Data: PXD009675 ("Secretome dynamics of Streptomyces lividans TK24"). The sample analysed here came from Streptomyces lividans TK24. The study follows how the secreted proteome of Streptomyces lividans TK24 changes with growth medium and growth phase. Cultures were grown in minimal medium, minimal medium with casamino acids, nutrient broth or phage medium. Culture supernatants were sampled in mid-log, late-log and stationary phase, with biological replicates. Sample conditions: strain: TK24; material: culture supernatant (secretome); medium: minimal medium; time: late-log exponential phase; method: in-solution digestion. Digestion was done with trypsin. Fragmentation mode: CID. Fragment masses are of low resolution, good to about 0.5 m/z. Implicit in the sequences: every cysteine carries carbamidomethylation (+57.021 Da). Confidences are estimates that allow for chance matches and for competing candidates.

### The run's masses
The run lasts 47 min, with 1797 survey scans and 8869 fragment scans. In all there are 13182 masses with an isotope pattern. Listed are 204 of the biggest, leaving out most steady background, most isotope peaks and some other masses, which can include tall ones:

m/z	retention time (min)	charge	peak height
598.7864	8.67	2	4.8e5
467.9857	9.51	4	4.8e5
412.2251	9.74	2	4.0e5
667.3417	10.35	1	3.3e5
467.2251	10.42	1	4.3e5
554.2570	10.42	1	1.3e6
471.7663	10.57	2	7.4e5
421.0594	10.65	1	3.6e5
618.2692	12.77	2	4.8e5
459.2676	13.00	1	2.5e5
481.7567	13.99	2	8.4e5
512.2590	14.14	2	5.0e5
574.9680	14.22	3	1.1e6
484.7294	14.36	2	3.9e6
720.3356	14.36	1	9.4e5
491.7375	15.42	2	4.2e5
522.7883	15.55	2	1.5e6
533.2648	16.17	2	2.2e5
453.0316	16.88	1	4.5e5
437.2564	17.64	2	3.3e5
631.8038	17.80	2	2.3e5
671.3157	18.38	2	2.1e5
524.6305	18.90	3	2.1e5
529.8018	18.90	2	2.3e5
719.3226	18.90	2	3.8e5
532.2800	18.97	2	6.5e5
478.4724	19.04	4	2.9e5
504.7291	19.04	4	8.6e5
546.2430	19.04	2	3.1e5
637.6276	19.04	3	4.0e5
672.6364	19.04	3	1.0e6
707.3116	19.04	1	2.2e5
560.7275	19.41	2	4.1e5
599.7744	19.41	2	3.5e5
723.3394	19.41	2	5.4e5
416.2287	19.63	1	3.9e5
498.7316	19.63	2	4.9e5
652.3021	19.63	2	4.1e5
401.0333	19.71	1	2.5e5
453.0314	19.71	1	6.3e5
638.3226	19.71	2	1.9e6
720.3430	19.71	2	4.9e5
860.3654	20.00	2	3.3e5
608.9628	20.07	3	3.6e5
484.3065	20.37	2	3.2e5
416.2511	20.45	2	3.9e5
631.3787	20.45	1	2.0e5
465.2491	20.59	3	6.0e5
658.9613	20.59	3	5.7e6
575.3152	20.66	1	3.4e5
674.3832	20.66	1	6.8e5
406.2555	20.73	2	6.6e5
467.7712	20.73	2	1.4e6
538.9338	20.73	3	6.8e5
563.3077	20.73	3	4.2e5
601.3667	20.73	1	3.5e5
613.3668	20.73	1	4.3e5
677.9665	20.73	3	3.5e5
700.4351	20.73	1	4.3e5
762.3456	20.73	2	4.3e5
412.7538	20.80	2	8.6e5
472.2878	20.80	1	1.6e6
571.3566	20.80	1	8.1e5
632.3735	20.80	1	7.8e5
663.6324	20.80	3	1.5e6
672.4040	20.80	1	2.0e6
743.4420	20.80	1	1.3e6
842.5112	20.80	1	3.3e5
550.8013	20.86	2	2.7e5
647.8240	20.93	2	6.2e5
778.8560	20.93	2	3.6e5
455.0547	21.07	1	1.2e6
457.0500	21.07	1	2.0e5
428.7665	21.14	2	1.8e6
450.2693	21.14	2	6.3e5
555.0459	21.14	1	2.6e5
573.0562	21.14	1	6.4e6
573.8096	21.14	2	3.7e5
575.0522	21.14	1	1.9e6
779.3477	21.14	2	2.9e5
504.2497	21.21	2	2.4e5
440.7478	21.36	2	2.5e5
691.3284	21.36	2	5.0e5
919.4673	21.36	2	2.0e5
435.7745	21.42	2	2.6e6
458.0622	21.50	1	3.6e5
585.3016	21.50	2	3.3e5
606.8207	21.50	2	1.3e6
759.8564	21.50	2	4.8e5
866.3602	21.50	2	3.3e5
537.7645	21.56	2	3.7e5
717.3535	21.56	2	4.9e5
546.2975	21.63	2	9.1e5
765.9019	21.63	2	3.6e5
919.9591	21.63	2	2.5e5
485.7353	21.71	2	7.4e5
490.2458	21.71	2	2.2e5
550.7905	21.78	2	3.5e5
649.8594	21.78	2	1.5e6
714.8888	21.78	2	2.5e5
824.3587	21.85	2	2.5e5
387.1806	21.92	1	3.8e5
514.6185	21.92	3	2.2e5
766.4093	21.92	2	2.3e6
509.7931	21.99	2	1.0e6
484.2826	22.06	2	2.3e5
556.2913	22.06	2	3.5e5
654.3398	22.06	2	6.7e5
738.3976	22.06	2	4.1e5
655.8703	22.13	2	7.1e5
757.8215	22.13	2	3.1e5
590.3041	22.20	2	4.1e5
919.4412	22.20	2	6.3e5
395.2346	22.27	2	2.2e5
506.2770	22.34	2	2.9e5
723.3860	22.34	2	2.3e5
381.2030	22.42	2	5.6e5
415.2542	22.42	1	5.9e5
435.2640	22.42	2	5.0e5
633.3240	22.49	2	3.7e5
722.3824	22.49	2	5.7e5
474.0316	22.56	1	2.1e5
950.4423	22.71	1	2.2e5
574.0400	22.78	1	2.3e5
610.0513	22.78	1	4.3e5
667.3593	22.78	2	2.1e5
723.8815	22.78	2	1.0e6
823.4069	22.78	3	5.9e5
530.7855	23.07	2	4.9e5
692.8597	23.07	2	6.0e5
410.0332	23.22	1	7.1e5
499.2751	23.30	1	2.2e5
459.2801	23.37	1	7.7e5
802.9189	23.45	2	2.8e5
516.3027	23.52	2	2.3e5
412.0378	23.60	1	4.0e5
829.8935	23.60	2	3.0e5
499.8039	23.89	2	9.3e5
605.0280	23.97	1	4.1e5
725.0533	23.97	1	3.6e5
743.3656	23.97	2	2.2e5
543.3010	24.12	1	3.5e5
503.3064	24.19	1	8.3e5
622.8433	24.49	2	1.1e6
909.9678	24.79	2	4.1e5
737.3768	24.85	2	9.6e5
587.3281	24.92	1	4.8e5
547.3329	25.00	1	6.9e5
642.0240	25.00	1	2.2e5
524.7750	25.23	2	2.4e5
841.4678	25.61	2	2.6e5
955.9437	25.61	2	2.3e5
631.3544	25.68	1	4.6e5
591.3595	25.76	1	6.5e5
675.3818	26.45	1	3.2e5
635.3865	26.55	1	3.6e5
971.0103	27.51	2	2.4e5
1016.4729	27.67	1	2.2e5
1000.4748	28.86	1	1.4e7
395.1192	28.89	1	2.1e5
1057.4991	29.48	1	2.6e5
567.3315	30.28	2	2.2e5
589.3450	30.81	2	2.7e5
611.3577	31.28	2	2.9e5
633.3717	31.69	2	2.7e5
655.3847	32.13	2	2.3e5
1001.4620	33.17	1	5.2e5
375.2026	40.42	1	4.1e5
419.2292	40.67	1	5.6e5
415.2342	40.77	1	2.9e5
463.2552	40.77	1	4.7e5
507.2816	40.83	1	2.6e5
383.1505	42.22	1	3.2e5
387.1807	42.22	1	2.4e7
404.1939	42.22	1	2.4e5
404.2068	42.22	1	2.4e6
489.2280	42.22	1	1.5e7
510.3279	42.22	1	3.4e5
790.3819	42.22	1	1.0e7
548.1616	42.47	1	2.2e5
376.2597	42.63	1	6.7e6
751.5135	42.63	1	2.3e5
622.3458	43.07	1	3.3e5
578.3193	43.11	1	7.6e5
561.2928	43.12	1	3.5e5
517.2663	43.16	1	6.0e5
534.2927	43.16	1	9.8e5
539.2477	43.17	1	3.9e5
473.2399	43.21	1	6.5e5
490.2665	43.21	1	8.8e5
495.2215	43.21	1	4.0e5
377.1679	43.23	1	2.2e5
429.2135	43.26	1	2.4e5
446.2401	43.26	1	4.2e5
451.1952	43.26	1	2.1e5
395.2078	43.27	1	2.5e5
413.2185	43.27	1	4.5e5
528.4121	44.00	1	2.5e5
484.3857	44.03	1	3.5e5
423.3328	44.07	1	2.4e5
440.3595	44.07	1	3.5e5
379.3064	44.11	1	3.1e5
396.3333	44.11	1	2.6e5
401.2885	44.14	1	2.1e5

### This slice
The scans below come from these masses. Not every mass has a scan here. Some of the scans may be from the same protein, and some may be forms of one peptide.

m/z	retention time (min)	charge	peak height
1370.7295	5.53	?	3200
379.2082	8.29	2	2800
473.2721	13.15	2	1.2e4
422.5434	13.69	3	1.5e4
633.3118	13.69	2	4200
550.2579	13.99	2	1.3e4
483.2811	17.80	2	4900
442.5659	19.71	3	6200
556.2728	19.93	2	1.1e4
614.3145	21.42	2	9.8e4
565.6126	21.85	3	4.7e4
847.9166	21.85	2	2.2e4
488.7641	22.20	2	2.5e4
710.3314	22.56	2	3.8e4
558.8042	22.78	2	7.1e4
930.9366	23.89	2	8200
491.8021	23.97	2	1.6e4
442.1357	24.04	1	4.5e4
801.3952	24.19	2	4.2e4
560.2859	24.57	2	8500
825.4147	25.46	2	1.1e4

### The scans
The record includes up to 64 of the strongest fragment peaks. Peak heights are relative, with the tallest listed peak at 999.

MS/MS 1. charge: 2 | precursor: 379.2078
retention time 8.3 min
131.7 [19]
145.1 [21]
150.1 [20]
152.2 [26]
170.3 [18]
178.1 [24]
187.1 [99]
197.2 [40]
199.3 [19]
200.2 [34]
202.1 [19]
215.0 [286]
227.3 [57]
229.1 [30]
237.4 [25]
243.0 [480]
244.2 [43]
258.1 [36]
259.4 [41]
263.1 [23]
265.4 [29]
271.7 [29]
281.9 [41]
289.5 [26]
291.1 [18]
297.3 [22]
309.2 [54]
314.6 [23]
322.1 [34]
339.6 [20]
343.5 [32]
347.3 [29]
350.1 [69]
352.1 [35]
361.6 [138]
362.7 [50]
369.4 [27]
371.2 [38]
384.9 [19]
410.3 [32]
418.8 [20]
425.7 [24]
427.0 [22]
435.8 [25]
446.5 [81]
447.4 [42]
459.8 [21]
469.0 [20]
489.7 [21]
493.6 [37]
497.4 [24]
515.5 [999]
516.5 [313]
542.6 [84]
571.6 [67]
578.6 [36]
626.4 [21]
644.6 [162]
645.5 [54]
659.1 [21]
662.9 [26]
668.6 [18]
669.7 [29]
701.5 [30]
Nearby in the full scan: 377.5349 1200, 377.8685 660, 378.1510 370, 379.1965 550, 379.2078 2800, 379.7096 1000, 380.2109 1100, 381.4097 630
Interpretation: LEEKPAA (high)
From: Methionine--tRNA ligase (metG, A0ABN4E0W6)
Fragment annotation: {"y5": 515.5, "b2": 243.0, "y5 13C": 516.5, "a2": 215.0, "y6": 644.6, "y6 13C": 645.5, "y6-H2O": 626.4}

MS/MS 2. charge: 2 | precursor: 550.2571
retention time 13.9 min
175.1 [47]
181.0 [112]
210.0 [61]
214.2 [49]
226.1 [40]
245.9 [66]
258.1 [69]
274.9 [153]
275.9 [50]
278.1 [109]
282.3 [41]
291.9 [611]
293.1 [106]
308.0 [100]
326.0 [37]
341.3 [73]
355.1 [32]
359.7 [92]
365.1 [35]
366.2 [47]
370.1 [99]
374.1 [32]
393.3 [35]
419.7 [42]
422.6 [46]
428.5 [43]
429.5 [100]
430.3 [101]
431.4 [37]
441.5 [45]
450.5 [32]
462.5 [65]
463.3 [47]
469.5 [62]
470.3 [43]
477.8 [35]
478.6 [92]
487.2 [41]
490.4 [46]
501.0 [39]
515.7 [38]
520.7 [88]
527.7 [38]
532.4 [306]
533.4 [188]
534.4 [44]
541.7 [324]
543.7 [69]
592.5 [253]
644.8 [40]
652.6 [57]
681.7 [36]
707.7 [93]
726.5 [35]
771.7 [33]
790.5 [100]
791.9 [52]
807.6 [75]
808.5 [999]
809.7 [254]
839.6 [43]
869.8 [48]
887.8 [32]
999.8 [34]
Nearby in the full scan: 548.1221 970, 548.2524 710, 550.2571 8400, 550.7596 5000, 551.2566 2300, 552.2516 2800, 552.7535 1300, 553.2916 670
Interpretation: YQTDGGLAM[Oxidation]K (high)
From: Secreted protease (SLIV_23095, A0ABM5R507)
Fragment annotation: {"y8": 808.5, "b2": 291.9, "precursor-H2O++": 541.7, "y8 13C": 809.7, "y6": 592.5, "y8-H2O": 790.5, "y7": 707.7, "y4": 478.6, "b4-H2O": 490.4, "b3": 393.3}

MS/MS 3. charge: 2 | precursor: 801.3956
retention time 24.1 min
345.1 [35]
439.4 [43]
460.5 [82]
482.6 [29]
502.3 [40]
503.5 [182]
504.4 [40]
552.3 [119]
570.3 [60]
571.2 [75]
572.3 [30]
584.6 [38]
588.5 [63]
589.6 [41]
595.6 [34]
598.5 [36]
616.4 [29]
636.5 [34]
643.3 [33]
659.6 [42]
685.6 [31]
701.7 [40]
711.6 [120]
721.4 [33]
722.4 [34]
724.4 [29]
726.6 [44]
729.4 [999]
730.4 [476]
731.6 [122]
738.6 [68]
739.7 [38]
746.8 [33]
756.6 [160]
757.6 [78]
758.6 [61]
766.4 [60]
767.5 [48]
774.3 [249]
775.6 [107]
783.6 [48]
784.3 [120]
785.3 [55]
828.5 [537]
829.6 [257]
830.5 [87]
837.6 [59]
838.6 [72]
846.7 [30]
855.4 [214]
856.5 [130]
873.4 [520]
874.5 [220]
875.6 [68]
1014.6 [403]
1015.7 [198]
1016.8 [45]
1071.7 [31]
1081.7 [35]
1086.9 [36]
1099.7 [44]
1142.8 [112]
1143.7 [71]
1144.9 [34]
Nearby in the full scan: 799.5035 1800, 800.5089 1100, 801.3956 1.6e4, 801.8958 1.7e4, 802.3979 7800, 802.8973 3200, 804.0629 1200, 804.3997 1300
Interpretation: SGSLDGAWVPEPTASK (very high)
From: Lipoprotein (SLIV_07660, A0ABM5QXN7)
Fragment annotation: {"y7": 729.4, "y8": 828.5, "b9": 873.4, "y7 13C": 730.4, "y9": 1014.6, "y8 13C": 829.6, "b8": 774.3, "b9 13C": 874.5, "b9-H2O": 855.4, "y9 13C": 1015.7, "y5": 503.5, "b8-H2O": 756.6, "b9-H2O 13C": 856.5, "y11": 1142.8, "b5": 460.5, "b8-H2O 13C": 757.6, "y11 13C": 1143.7, "b7": 588.5, "b7-H2O": 570.3, "b11": 1099.7, "y5 13C": 504.4, "b11-H2O": 1081.7}

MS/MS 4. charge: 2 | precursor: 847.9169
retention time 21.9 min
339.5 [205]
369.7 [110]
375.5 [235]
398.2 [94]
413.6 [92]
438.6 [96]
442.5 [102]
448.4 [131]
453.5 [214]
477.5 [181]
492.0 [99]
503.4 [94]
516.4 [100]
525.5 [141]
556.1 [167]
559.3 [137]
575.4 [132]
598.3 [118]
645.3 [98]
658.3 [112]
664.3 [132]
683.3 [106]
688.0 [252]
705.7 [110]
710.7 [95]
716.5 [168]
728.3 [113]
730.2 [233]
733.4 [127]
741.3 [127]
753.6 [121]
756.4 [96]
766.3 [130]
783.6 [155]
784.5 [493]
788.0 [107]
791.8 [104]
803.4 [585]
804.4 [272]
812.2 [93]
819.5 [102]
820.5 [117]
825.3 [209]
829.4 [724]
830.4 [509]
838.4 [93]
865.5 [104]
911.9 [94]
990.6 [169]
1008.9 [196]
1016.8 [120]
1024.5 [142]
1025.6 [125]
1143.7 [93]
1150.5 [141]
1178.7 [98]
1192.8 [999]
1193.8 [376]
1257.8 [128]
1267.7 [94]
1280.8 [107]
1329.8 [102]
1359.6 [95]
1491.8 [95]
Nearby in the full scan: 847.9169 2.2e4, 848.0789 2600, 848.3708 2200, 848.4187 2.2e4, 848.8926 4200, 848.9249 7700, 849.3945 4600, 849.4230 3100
Interpretation: DGSDKPALSATVDAYGK (high)
From: Secreted protease (SLIV_23095, A0ABM5R507)
Fragment annotation: {"y12": 1192.8, "b8": 784.5, "y12 13C": 1193.8, "y10": 1024.5, "b13": 1257.8, "y7": 753.6, "b15": 1491.8, "b5": 503.4}

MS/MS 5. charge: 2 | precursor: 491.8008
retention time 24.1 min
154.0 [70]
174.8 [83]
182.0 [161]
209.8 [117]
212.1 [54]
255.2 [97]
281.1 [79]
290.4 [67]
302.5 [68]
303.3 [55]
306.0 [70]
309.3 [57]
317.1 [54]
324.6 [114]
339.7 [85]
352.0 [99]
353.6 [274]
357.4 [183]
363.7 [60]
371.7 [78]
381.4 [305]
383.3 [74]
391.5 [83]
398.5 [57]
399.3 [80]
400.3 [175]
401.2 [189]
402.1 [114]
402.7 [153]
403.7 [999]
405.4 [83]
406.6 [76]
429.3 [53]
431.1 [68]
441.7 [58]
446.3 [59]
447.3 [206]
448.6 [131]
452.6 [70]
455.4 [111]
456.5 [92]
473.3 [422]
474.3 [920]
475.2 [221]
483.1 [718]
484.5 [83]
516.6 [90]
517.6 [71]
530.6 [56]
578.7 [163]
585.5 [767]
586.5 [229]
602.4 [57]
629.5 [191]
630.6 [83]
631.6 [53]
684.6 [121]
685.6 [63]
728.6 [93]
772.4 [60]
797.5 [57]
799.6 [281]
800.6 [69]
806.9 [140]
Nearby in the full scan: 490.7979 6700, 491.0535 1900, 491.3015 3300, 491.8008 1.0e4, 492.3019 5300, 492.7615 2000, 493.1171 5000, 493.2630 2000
Interpretation: QGLVVELPK (high)
From: Secreted protease (SLIV_23095, A0ABM5R507)
Fragment annotation: {"y5": 585.5, "precursor-H2O++": 483.1, "b4-NH3": 381.4, "y5 13C": 586.5, "y3": 357.4, "y6": 684.6, "y6 13C": 685.6, "b4": 398.5, "y7": 797.5}

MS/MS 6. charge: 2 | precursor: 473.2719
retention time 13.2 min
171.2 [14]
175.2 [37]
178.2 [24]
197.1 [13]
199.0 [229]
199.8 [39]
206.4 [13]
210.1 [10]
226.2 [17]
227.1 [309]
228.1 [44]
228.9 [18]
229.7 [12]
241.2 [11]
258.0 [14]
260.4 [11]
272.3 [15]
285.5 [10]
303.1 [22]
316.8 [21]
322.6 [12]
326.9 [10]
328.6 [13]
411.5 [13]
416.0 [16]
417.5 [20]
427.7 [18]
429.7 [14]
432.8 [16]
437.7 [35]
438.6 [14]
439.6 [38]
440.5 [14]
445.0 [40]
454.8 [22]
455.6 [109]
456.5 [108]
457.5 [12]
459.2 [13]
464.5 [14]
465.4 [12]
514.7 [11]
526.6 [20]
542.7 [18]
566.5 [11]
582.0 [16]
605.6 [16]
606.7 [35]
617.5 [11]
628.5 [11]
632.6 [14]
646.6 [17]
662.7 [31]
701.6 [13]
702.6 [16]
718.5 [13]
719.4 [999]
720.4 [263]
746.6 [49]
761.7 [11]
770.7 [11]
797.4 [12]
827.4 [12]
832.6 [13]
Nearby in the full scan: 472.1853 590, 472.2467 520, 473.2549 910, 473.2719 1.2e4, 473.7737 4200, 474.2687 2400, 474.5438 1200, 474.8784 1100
Interpretation: IIGGSASGGVK (high)
From: Lipoprotein (SLIV_07660, A0ABM5QXN7)
Fragment annotation: {"y9": 719.4, "b2": 227.1, "y9 13C": 720.4, "a2": 199.0}

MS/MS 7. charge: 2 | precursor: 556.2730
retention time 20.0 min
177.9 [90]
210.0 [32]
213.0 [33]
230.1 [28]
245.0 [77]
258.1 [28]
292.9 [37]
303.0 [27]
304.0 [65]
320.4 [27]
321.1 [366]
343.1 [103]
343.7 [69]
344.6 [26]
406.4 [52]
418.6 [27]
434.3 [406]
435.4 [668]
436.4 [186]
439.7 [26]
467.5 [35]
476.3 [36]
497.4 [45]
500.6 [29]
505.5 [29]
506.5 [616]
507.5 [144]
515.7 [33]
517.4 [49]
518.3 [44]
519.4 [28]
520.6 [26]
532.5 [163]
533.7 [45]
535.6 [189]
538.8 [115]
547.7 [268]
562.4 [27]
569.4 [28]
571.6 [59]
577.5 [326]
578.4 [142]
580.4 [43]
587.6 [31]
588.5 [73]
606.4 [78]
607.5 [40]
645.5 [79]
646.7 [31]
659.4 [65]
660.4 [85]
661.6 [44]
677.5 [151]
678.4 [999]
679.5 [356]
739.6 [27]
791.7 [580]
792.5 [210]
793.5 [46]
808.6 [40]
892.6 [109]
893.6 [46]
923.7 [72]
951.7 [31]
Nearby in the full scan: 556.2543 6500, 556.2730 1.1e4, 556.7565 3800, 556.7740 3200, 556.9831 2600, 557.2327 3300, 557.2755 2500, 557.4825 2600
Interpretation: TSDYLGRVNS (moderate)
From: Elongation factor P (efp, A0ABN4E062), if the peptide is right
Fragment annotation: {"precursor-H2O++": 547.7, "y5": 532.5, "b8": 892.6, "y6": 645.5, "y8": 923.7, "b8 13C": 893.6, "y5 13C": 533.7, "b5": 580.4, "y7": 808.6, "y6 13C": 646.7, "b5-H2O": 562.4}

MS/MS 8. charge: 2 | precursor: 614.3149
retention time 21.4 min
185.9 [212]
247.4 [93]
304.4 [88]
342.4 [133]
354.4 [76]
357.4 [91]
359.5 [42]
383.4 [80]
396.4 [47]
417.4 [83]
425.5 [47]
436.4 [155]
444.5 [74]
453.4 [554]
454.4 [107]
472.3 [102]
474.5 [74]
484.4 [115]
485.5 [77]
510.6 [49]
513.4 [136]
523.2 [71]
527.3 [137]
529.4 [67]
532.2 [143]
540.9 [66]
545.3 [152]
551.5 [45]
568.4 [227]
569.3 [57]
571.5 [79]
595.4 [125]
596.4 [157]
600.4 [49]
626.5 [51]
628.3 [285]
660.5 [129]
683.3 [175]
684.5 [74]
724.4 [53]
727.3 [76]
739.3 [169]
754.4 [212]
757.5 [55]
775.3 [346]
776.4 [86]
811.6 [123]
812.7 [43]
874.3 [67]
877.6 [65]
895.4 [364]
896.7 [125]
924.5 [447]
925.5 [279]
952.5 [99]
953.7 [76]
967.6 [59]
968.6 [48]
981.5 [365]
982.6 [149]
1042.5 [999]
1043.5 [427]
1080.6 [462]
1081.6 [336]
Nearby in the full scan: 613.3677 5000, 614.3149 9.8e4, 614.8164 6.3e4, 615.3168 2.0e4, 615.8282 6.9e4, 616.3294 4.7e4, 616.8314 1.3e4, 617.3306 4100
Interpretation: GKPAVDDAGLGVE (very high)
From: Lipoprotein (SLIV_07660, A0ABM5QXN7)
Fragment annotation: {"y11": 1042.5, "b5": 453.4, "b12": 1080.6, "b10": 924.5, "y11 13C": 1043.5, "b11": 981.5, "y8": 775.3, "b12 13C": 1081.6, "b10 13C": 925.5, "b6": 568.4, "b8": 754.4, "b7": 683.3, "y6": 545.3, "b11 13C": 982.6, "y6-H2O": 527.3, "b7++": 342.4, "b5 13C": 454.4, "y8 13C": 776.4, "y9": 874.3, "b6 13C": 569.3}

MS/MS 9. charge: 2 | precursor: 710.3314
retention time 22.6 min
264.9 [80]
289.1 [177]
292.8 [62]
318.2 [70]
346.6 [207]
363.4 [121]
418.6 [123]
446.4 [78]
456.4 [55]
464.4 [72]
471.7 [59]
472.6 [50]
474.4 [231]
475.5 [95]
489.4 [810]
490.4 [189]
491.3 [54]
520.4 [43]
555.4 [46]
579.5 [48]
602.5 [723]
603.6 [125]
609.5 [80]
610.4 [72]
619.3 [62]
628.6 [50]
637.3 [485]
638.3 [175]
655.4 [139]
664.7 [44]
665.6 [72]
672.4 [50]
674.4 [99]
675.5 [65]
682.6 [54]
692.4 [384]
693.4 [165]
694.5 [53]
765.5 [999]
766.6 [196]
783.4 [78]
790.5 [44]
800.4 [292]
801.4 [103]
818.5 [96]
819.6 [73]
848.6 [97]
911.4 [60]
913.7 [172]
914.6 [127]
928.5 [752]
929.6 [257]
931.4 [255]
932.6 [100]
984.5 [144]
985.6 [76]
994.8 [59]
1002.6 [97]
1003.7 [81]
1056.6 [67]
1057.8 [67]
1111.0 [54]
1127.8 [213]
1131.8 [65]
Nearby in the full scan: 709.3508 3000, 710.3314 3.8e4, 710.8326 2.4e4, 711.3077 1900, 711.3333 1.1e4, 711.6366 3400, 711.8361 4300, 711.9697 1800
Interpretation: EYAQYYIAENR (very high)
From: Secreted protease (SLIV_23095, A0ABM5R507)
Fragment annotation: {"y6": 765.5, "y4": 489.4, "y7": 928.5, "y5": 602.5, "b5-H2O": 637.3, "b6-H2O": 800.4, "y7 13C": 929.6, "b7": 931.4, "b4-H2O": 474.4, "y9": 1127.8, "y6 13C": 766.6, "y4 13C": 490.4, "y2": 289.1, "b7-H2O": 913.7, "b8-H2O": 984.5, "b5": 655.4, "b7-H2O 13C": 914.6, "y5 13C": 603.6, "b7 13C": 932.6, "b8": 1002.6, "b6": 818.5, "b4-H2O 13C": 475.5, "a4": 464.4, "y8": 1056.6, "a6": 790.5}

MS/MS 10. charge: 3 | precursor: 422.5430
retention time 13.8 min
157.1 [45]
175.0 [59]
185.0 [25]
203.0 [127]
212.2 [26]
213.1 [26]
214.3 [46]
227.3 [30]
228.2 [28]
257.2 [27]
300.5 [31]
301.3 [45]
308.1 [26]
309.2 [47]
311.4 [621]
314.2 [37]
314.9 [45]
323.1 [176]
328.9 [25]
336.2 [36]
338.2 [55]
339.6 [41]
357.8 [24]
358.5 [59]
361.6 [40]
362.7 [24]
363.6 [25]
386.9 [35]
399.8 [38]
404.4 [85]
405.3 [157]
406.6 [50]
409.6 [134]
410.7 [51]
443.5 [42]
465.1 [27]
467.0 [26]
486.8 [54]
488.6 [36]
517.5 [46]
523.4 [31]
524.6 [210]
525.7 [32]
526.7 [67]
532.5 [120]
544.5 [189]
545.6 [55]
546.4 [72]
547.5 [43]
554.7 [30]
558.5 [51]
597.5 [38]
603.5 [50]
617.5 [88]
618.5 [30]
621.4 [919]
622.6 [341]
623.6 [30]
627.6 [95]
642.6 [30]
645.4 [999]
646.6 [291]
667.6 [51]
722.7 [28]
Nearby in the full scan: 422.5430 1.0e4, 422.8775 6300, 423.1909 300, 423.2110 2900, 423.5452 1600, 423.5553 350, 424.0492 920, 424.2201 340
Interpretation: SDNKVTPDAYR (very high)
From: Lipoprotein (SLIV_07660, A0ABM5QXN7)
Fragment annotation: {"b6": 645.4, "y5": 621.4, "y5++": 311.4, "y5 13C": 622.6, "b6 13C": 646.6, "b5": 544.5, "b6++": 323.1, "b2": 203.0, "y9++": 532.5, "b5 13C": 545.6, "y2": 338.2}

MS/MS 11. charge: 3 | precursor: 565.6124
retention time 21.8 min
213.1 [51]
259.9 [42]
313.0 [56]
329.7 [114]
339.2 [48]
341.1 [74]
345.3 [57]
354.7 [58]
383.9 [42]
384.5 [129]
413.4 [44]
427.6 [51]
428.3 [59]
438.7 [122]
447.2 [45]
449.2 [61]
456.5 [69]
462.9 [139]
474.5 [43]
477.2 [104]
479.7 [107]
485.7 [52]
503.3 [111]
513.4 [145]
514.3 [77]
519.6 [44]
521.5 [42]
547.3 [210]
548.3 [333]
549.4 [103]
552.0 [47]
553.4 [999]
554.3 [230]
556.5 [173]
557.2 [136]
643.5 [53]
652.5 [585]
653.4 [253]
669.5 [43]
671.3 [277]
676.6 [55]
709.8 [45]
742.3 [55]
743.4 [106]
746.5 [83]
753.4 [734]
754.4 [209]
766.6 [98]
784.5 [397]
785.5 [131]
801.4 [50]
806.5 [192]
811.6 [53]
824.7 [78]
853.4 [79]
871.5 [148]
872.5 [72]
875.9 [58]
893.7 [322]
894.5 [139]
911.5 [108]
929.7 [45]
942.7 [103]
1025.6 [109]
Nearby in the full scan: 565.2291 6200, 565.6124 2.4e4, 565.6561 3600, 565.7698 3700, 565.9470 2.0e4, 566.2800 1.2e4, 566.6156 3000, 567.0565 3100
Same neutral mass as scan 4, in a different charge state and at about the same time. Recurring here: that scan's b5, b8 and y7.
Interpretation: DGSDKPALSATVDAYGK (very high)
From: Secreted protease (SLIV_23095, A0ABM5R507)
Fragment annotation: {"y5": 553.4, "y7": 753.4, "y6": 652.5, "b8": 784.5, "y11++": 548.3, "b7": 671.3, "y5 13C": 554.3, "y7 13C": 754.4, "b9": 871.5, "b10-H2O++": 462.9, "b8 13C": 785.5, "b5": 503.3, "b11-H2O": 1025.6, "y9": 911.5, "y14+++": 479.7, "b10": 942.7, "b15++": 746.5, "y8": 824.7, "b9 13C": 872.5, "y9++": 456.5}

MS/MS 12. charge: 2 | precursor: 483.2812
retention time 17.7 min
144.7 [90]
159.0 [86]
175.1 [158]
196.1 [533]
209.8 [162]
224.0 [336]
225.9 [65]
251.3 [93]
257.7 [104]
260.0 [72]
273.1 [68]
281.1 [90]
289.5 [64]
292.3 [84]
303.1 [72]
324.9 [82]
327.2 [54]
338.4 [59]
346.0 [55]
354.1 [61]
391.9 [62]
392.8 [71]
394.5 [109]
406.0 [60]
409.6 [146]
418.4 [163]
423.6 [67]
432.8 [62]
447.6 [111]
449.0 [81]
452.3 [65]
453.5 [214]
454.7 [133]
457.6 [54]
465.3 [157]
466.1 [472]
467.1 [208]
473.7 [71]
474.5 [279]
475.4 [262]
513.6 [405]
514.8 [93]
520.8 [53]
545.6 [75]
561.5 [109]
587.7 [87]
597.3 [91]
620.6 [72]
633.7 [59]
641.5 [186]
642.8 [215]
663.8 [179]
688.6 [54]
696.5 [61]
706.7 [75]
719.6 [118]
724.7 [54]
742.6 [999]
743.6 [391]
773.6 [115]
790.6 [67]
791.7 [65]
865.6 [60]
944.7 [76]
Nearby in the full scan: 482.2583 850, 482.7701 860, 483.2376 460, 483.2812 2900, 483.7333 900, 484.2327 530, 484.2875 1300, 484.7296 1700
Interpretation: unidentified

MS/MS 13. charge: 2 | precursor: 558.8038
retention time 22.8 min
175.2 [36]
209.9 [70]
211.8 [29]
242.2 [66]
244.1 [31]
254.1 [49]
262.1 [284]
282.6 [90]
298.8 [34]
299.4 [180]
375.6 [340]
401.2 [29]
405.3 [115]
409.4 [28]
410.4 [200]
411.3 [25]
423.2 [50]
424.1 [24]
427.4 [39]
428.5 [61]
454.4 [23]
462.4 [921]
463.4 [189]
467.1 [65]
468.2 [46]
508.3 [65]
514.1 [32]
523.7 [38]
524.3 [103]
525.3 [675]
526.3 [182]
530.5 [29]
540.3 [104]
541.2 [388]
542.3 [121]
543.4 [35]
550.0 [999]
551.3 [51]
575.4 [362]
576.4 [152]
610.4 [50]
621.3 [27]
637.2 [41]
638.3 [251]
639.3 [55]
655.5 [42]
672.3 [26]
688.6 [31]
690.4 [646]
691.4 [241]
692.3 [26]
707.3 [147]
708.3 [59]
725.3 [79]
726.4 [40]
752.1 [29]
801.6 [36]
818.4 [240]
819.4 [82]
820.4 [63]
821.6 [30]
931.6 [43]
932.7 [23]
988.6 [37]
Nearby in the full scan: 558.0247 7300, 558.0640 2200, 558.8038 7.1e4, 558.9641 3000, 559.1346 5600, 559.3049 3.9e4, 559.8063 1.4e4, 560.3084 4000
Interpretation: QGLQDLSISR (very high)
From: Methionine--tRNA ligase (metG, A0ABN4E0W6)
Fragment annotation: {"precursor-H2O++": 550.0, "y4": 462.4, "b5-NH3": 525.3, "y6": 690.4, "y5": 575.4, "y2": 262.1, "b6-NH3": 638.3, "y6 13C": 691.4, "y7": 818.4, "y4 13C": 463.4, "b5-NH3 13C": 526.3, "y5 13C": 576.4, "b5": 542.3, "b5-H2O": 524.3, "y7 13C": 819.4, "b7-NH3": 725.3, "b6-NH3 13C": 639.3, "y8": 931.6, "b6": 655.5, "b7-NH3 13C": 726.4, "b4": 427.4, "y9": 988.6, "y1": 175.2, "b5 13C": 543.4, "y2-H2O": 244.1, "y6-H2O": 672.3, "y8 13C": 932.7}

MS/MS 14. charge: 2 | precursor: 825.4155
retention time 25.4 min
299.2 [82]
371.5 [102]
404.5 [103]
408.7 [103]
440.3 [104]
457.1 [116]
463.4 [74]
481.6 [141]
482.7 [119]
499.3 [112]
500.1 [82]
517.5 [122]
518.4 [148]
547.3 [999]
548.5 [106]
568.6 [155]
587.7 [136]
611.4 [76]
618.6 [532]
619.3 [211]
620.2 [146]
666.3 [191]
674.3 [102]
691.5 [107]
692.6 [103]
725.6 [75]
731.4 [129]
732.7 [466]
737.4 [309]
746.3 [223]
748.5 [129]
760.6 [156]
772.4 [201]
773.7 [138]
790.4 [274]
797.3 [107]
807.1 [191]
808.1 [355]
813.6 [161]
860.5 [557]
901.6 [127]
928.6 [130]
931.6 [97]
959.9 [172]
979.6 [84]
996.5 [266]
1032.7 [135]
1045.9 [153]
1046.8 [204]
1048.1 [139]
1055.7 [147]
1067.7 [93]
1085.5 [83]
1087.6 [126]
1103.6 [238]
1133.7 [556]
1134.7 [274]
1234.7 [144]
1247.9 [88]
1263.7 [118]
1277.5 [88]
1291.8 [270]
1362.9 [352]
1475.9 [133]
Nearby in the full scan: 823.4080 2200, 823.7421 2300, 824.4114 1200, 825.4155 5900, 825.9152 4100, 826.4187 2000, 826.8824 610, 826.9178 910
Interpretation: TADAGTSSVELACVLR (very high)
From: Secreted protein (SLIV_07020, A0ABN4DMB8)
Fragment annotation: {"y4": 547.3, "y7": 860.5, "y10": 1133.7, "y5": 618.6, "y13": 1362.9, "y10 13C": 1134.7, "b9": 790.4, "y12": 1291.8, "b12": 1103.6, "y9": 1046.8, "b9-H2O": 772.4, "y8": 959.9, "y11": 1234.7, "b11": 1032.7, "b15": 1475.9, "y6": 731.4, "b10-H2O": 901.6, "b6": 517.5, "b13": 1263.7, "b6-H2O": 499.3, "b8": 691.5, "y4 13C": 548.5, "b12-H2O": 1085.5}

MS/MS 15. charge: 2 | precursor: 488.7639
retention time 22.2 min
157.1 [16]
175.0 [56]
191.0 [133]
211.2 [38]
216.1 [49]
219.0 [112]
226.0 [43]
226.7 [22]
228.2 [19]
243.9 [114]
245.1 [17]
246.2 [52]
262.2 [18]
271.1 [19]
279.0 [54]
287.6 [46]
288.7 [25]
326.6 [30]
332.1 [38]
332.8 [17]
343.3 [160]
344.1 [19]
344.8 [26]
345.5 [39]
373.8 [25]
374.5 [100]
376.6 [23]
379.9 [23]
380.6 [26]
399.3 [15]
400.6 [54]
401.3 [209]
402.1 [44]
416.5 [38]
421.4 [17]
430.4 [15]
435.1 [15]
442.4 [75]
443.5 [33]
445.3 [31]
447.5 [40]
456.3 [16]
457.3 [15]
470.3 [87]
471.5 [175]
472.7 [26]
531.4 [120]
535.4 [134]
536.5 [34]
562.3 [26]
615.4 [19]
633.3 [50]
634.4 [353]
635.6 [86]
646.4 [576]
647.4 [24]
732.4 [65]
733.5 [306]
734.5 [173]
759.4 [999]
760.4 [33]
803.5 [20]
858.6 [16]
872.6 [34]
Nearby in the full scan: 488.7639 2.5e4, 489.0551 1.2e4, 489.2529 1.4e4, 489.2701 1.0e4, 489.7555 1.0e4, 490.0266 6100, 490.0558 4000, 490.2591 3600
Interpretation: NEVVNFVR (very high)
From: Methionine--tRNA ligase (metG, A0ABN4E0W6)
Fragment annotation: {"y5": 634.4, "y6": 733.5, "y6 13C": 734.5, "b3": 343.3, "y4": 535.4, "b2": 243.9, "y5 13C": 635.6, "b4": 442.4, "y1": 175.0, "a2": 216.1, "b2-H2O": 226.0, "y4 13C": 536.5}

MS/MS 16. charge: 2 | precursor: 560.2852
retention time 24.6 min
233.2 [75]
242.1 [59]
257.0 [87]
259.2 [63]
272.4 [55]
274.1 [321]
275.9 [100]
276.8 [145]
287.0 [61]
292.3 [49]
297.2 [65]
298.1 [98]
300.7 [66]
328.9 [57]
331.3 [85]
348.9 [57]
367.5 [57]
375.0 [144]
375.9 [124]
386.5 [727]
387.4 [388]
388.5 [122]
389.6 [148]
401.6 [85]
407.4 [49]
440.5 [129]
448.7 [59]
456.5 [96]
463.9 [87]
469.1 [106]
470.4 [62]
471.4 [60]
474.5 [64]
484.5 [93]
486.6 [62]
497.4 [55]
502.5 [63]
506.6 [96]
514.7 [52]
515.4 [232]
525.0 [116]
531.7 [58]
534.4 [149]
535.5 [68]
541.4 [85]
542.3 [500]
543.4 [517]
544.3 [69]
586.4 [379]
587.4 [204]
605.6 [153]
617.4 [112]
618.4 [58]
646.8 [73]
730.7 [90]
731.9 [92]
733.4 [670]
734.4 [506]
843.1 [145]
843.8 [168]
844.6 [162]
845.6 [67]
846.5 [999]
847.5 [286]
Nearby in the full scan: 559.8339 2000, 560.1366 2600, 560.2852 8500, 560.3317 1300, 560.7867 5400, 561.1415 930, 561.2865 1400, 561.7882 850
Interpretation: LCLFAEPGGR (very high)
From: Secreted protein (SLIV_25270, A0ABM5R662)
Fragment annotation: {"y8": 846.5, "y4": 386.5, "y7": 733.4, "y6": 586.4, "b2": 274.1, "y8 13C": 847.5, "y5": 515.4, "b5": 605.6, "b4": 534.4, "b4 13C": 535.5, "y5-H2O": 497.4, "y3-NH3": 272.4}

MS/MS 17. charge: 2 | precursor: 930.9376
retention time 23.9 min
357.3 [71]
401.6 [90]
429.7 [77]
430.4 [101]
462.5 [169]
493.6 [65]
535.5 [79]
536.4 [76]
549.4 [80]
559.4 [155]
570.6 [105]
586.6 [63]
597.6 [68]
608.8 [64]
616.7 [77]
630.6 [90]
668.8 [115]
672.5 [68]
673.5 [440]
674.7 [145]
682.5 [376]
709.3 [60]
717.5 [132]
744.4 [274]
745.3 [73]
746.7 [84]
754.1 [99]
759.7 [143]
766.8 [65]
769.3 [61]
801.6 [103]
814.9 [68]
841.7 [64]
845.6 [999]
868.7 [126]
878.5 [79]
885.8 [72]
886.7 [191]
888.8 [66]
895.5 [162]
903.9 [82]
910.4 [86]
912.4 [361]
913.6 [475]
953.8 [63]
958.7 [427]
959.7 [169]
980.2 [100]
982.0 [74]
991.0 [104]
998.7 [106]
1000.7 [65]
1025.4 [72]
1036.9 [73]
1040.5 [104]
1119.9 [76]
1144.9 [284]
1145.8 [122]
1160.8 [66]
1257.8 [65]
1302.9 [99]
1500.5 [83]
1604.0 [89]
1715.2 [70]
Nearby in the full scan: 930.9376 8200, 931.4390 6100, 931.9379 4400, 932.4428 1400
Interpretation: ASVDTNEWITANPDEAK (very high)
From: Lipoprotein (SLIV_07660, A0ABM5QXN7)
Fragment annotation: {"y8": 845.6, "y6": 673.5, "y9": 958.7, "y10": 1144.9, "y7": 744.4, "b8-NH3 or y16-H2O++": 886.7, "y4": 462.5, "y9 13C": 959.7, "y16++": 895.5, "y5": 559.4, "y6 13C": 674.7, "b7": 717.5, "y10 13C": 1145.8, "b9-H2O": 998.7, "b6-H2O": 570.6, "b12": 1302.9, "y14": 1604.0, "y7 13C": 745.3, "b16": 1715.2, "a11": 1160.8}

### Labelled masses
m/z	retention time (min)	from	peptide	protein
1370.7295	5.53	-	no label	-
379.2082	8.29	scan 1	LEEKPAA	metG
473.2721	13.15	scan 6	IIGGSASGGVK	Lipoprotein (A0ABM5QXN7)
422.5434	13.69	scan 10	SDNKVTPDAYR	Lipoprotein (A0ABM5QXN7)
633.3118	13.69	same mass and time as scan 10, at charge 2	SDNKVTPDAYR	Lipoprotein (A0ABM5QXN7)
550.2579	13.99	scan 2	YQTDGGLAM[Oxidation]K	Secreted protease (A0ABM5R507)
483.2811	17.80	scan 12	no label	-
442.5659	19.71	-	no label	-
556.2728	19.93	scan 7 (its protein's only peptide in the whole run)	TSDYLGRVNS (uncertain)	efp, if the peptide is right (rests on one peptide)
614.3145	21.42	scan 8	GKPAVDDAGLGVE	Lipoprotein (A0ABM5QXN7)
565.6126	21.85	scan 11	DGSDKPALSATVDAYGK	Secreted protease (A0ABM5R507)
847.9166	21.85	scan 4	DGSDKPALSATVDAYGK	Secreted protease (A0ABM5R507)
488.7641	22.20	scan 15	NEVVNFVR	metG
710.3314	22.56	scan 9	EYAQYYIAENR	Secreted protease (A0ABM5R507)
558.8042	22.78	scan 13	QGLQDLSISR	metG
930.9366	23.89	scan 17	ASVDTNEWITANPDEAK	Lipoprotein (A0ABM5QXN7)
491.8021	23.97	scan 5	QGLVVELPK	Secreted protease (A0ABM5R507)
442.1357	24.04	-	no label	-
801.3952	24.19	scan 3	SGSLDGAWVPEPTASK	Lipoprotein (A0ABM5QXN7)
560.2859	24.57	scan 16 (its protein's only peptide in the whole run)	LCLFAEPGGR	Secreted protein (A0ABM5R662) (rests on one peptide)
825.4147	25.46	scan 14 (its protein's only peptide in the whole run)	TADAGTSSVELACVLR	Secreted protein (A0ABN4DMB8) (rests on one peptide)

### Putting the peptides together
- Scans 1, 13 and 15: 3 peptides of Methionine--tRNA ligase (metG, A0ABN4E0W6). These scans cover residues 206-223 and 532-538 of its 538 residues.
- Scans 2, 4, 5, 9 and 11: 4 peptides of Secreted protease (SLIV_23095, A0ABM5R507). These scans cover residues 430-438, 523-539, 558-567 and 610-620 of its 781 residues.
- Scans 3, 6, 8, 10 and 17: 5 peptides of Lipoprotein (SLIV_07660, A0ABM5QXN7). These scans cover residues 127-137, 194-220, 266-282 and 355-367 of its 367 residues.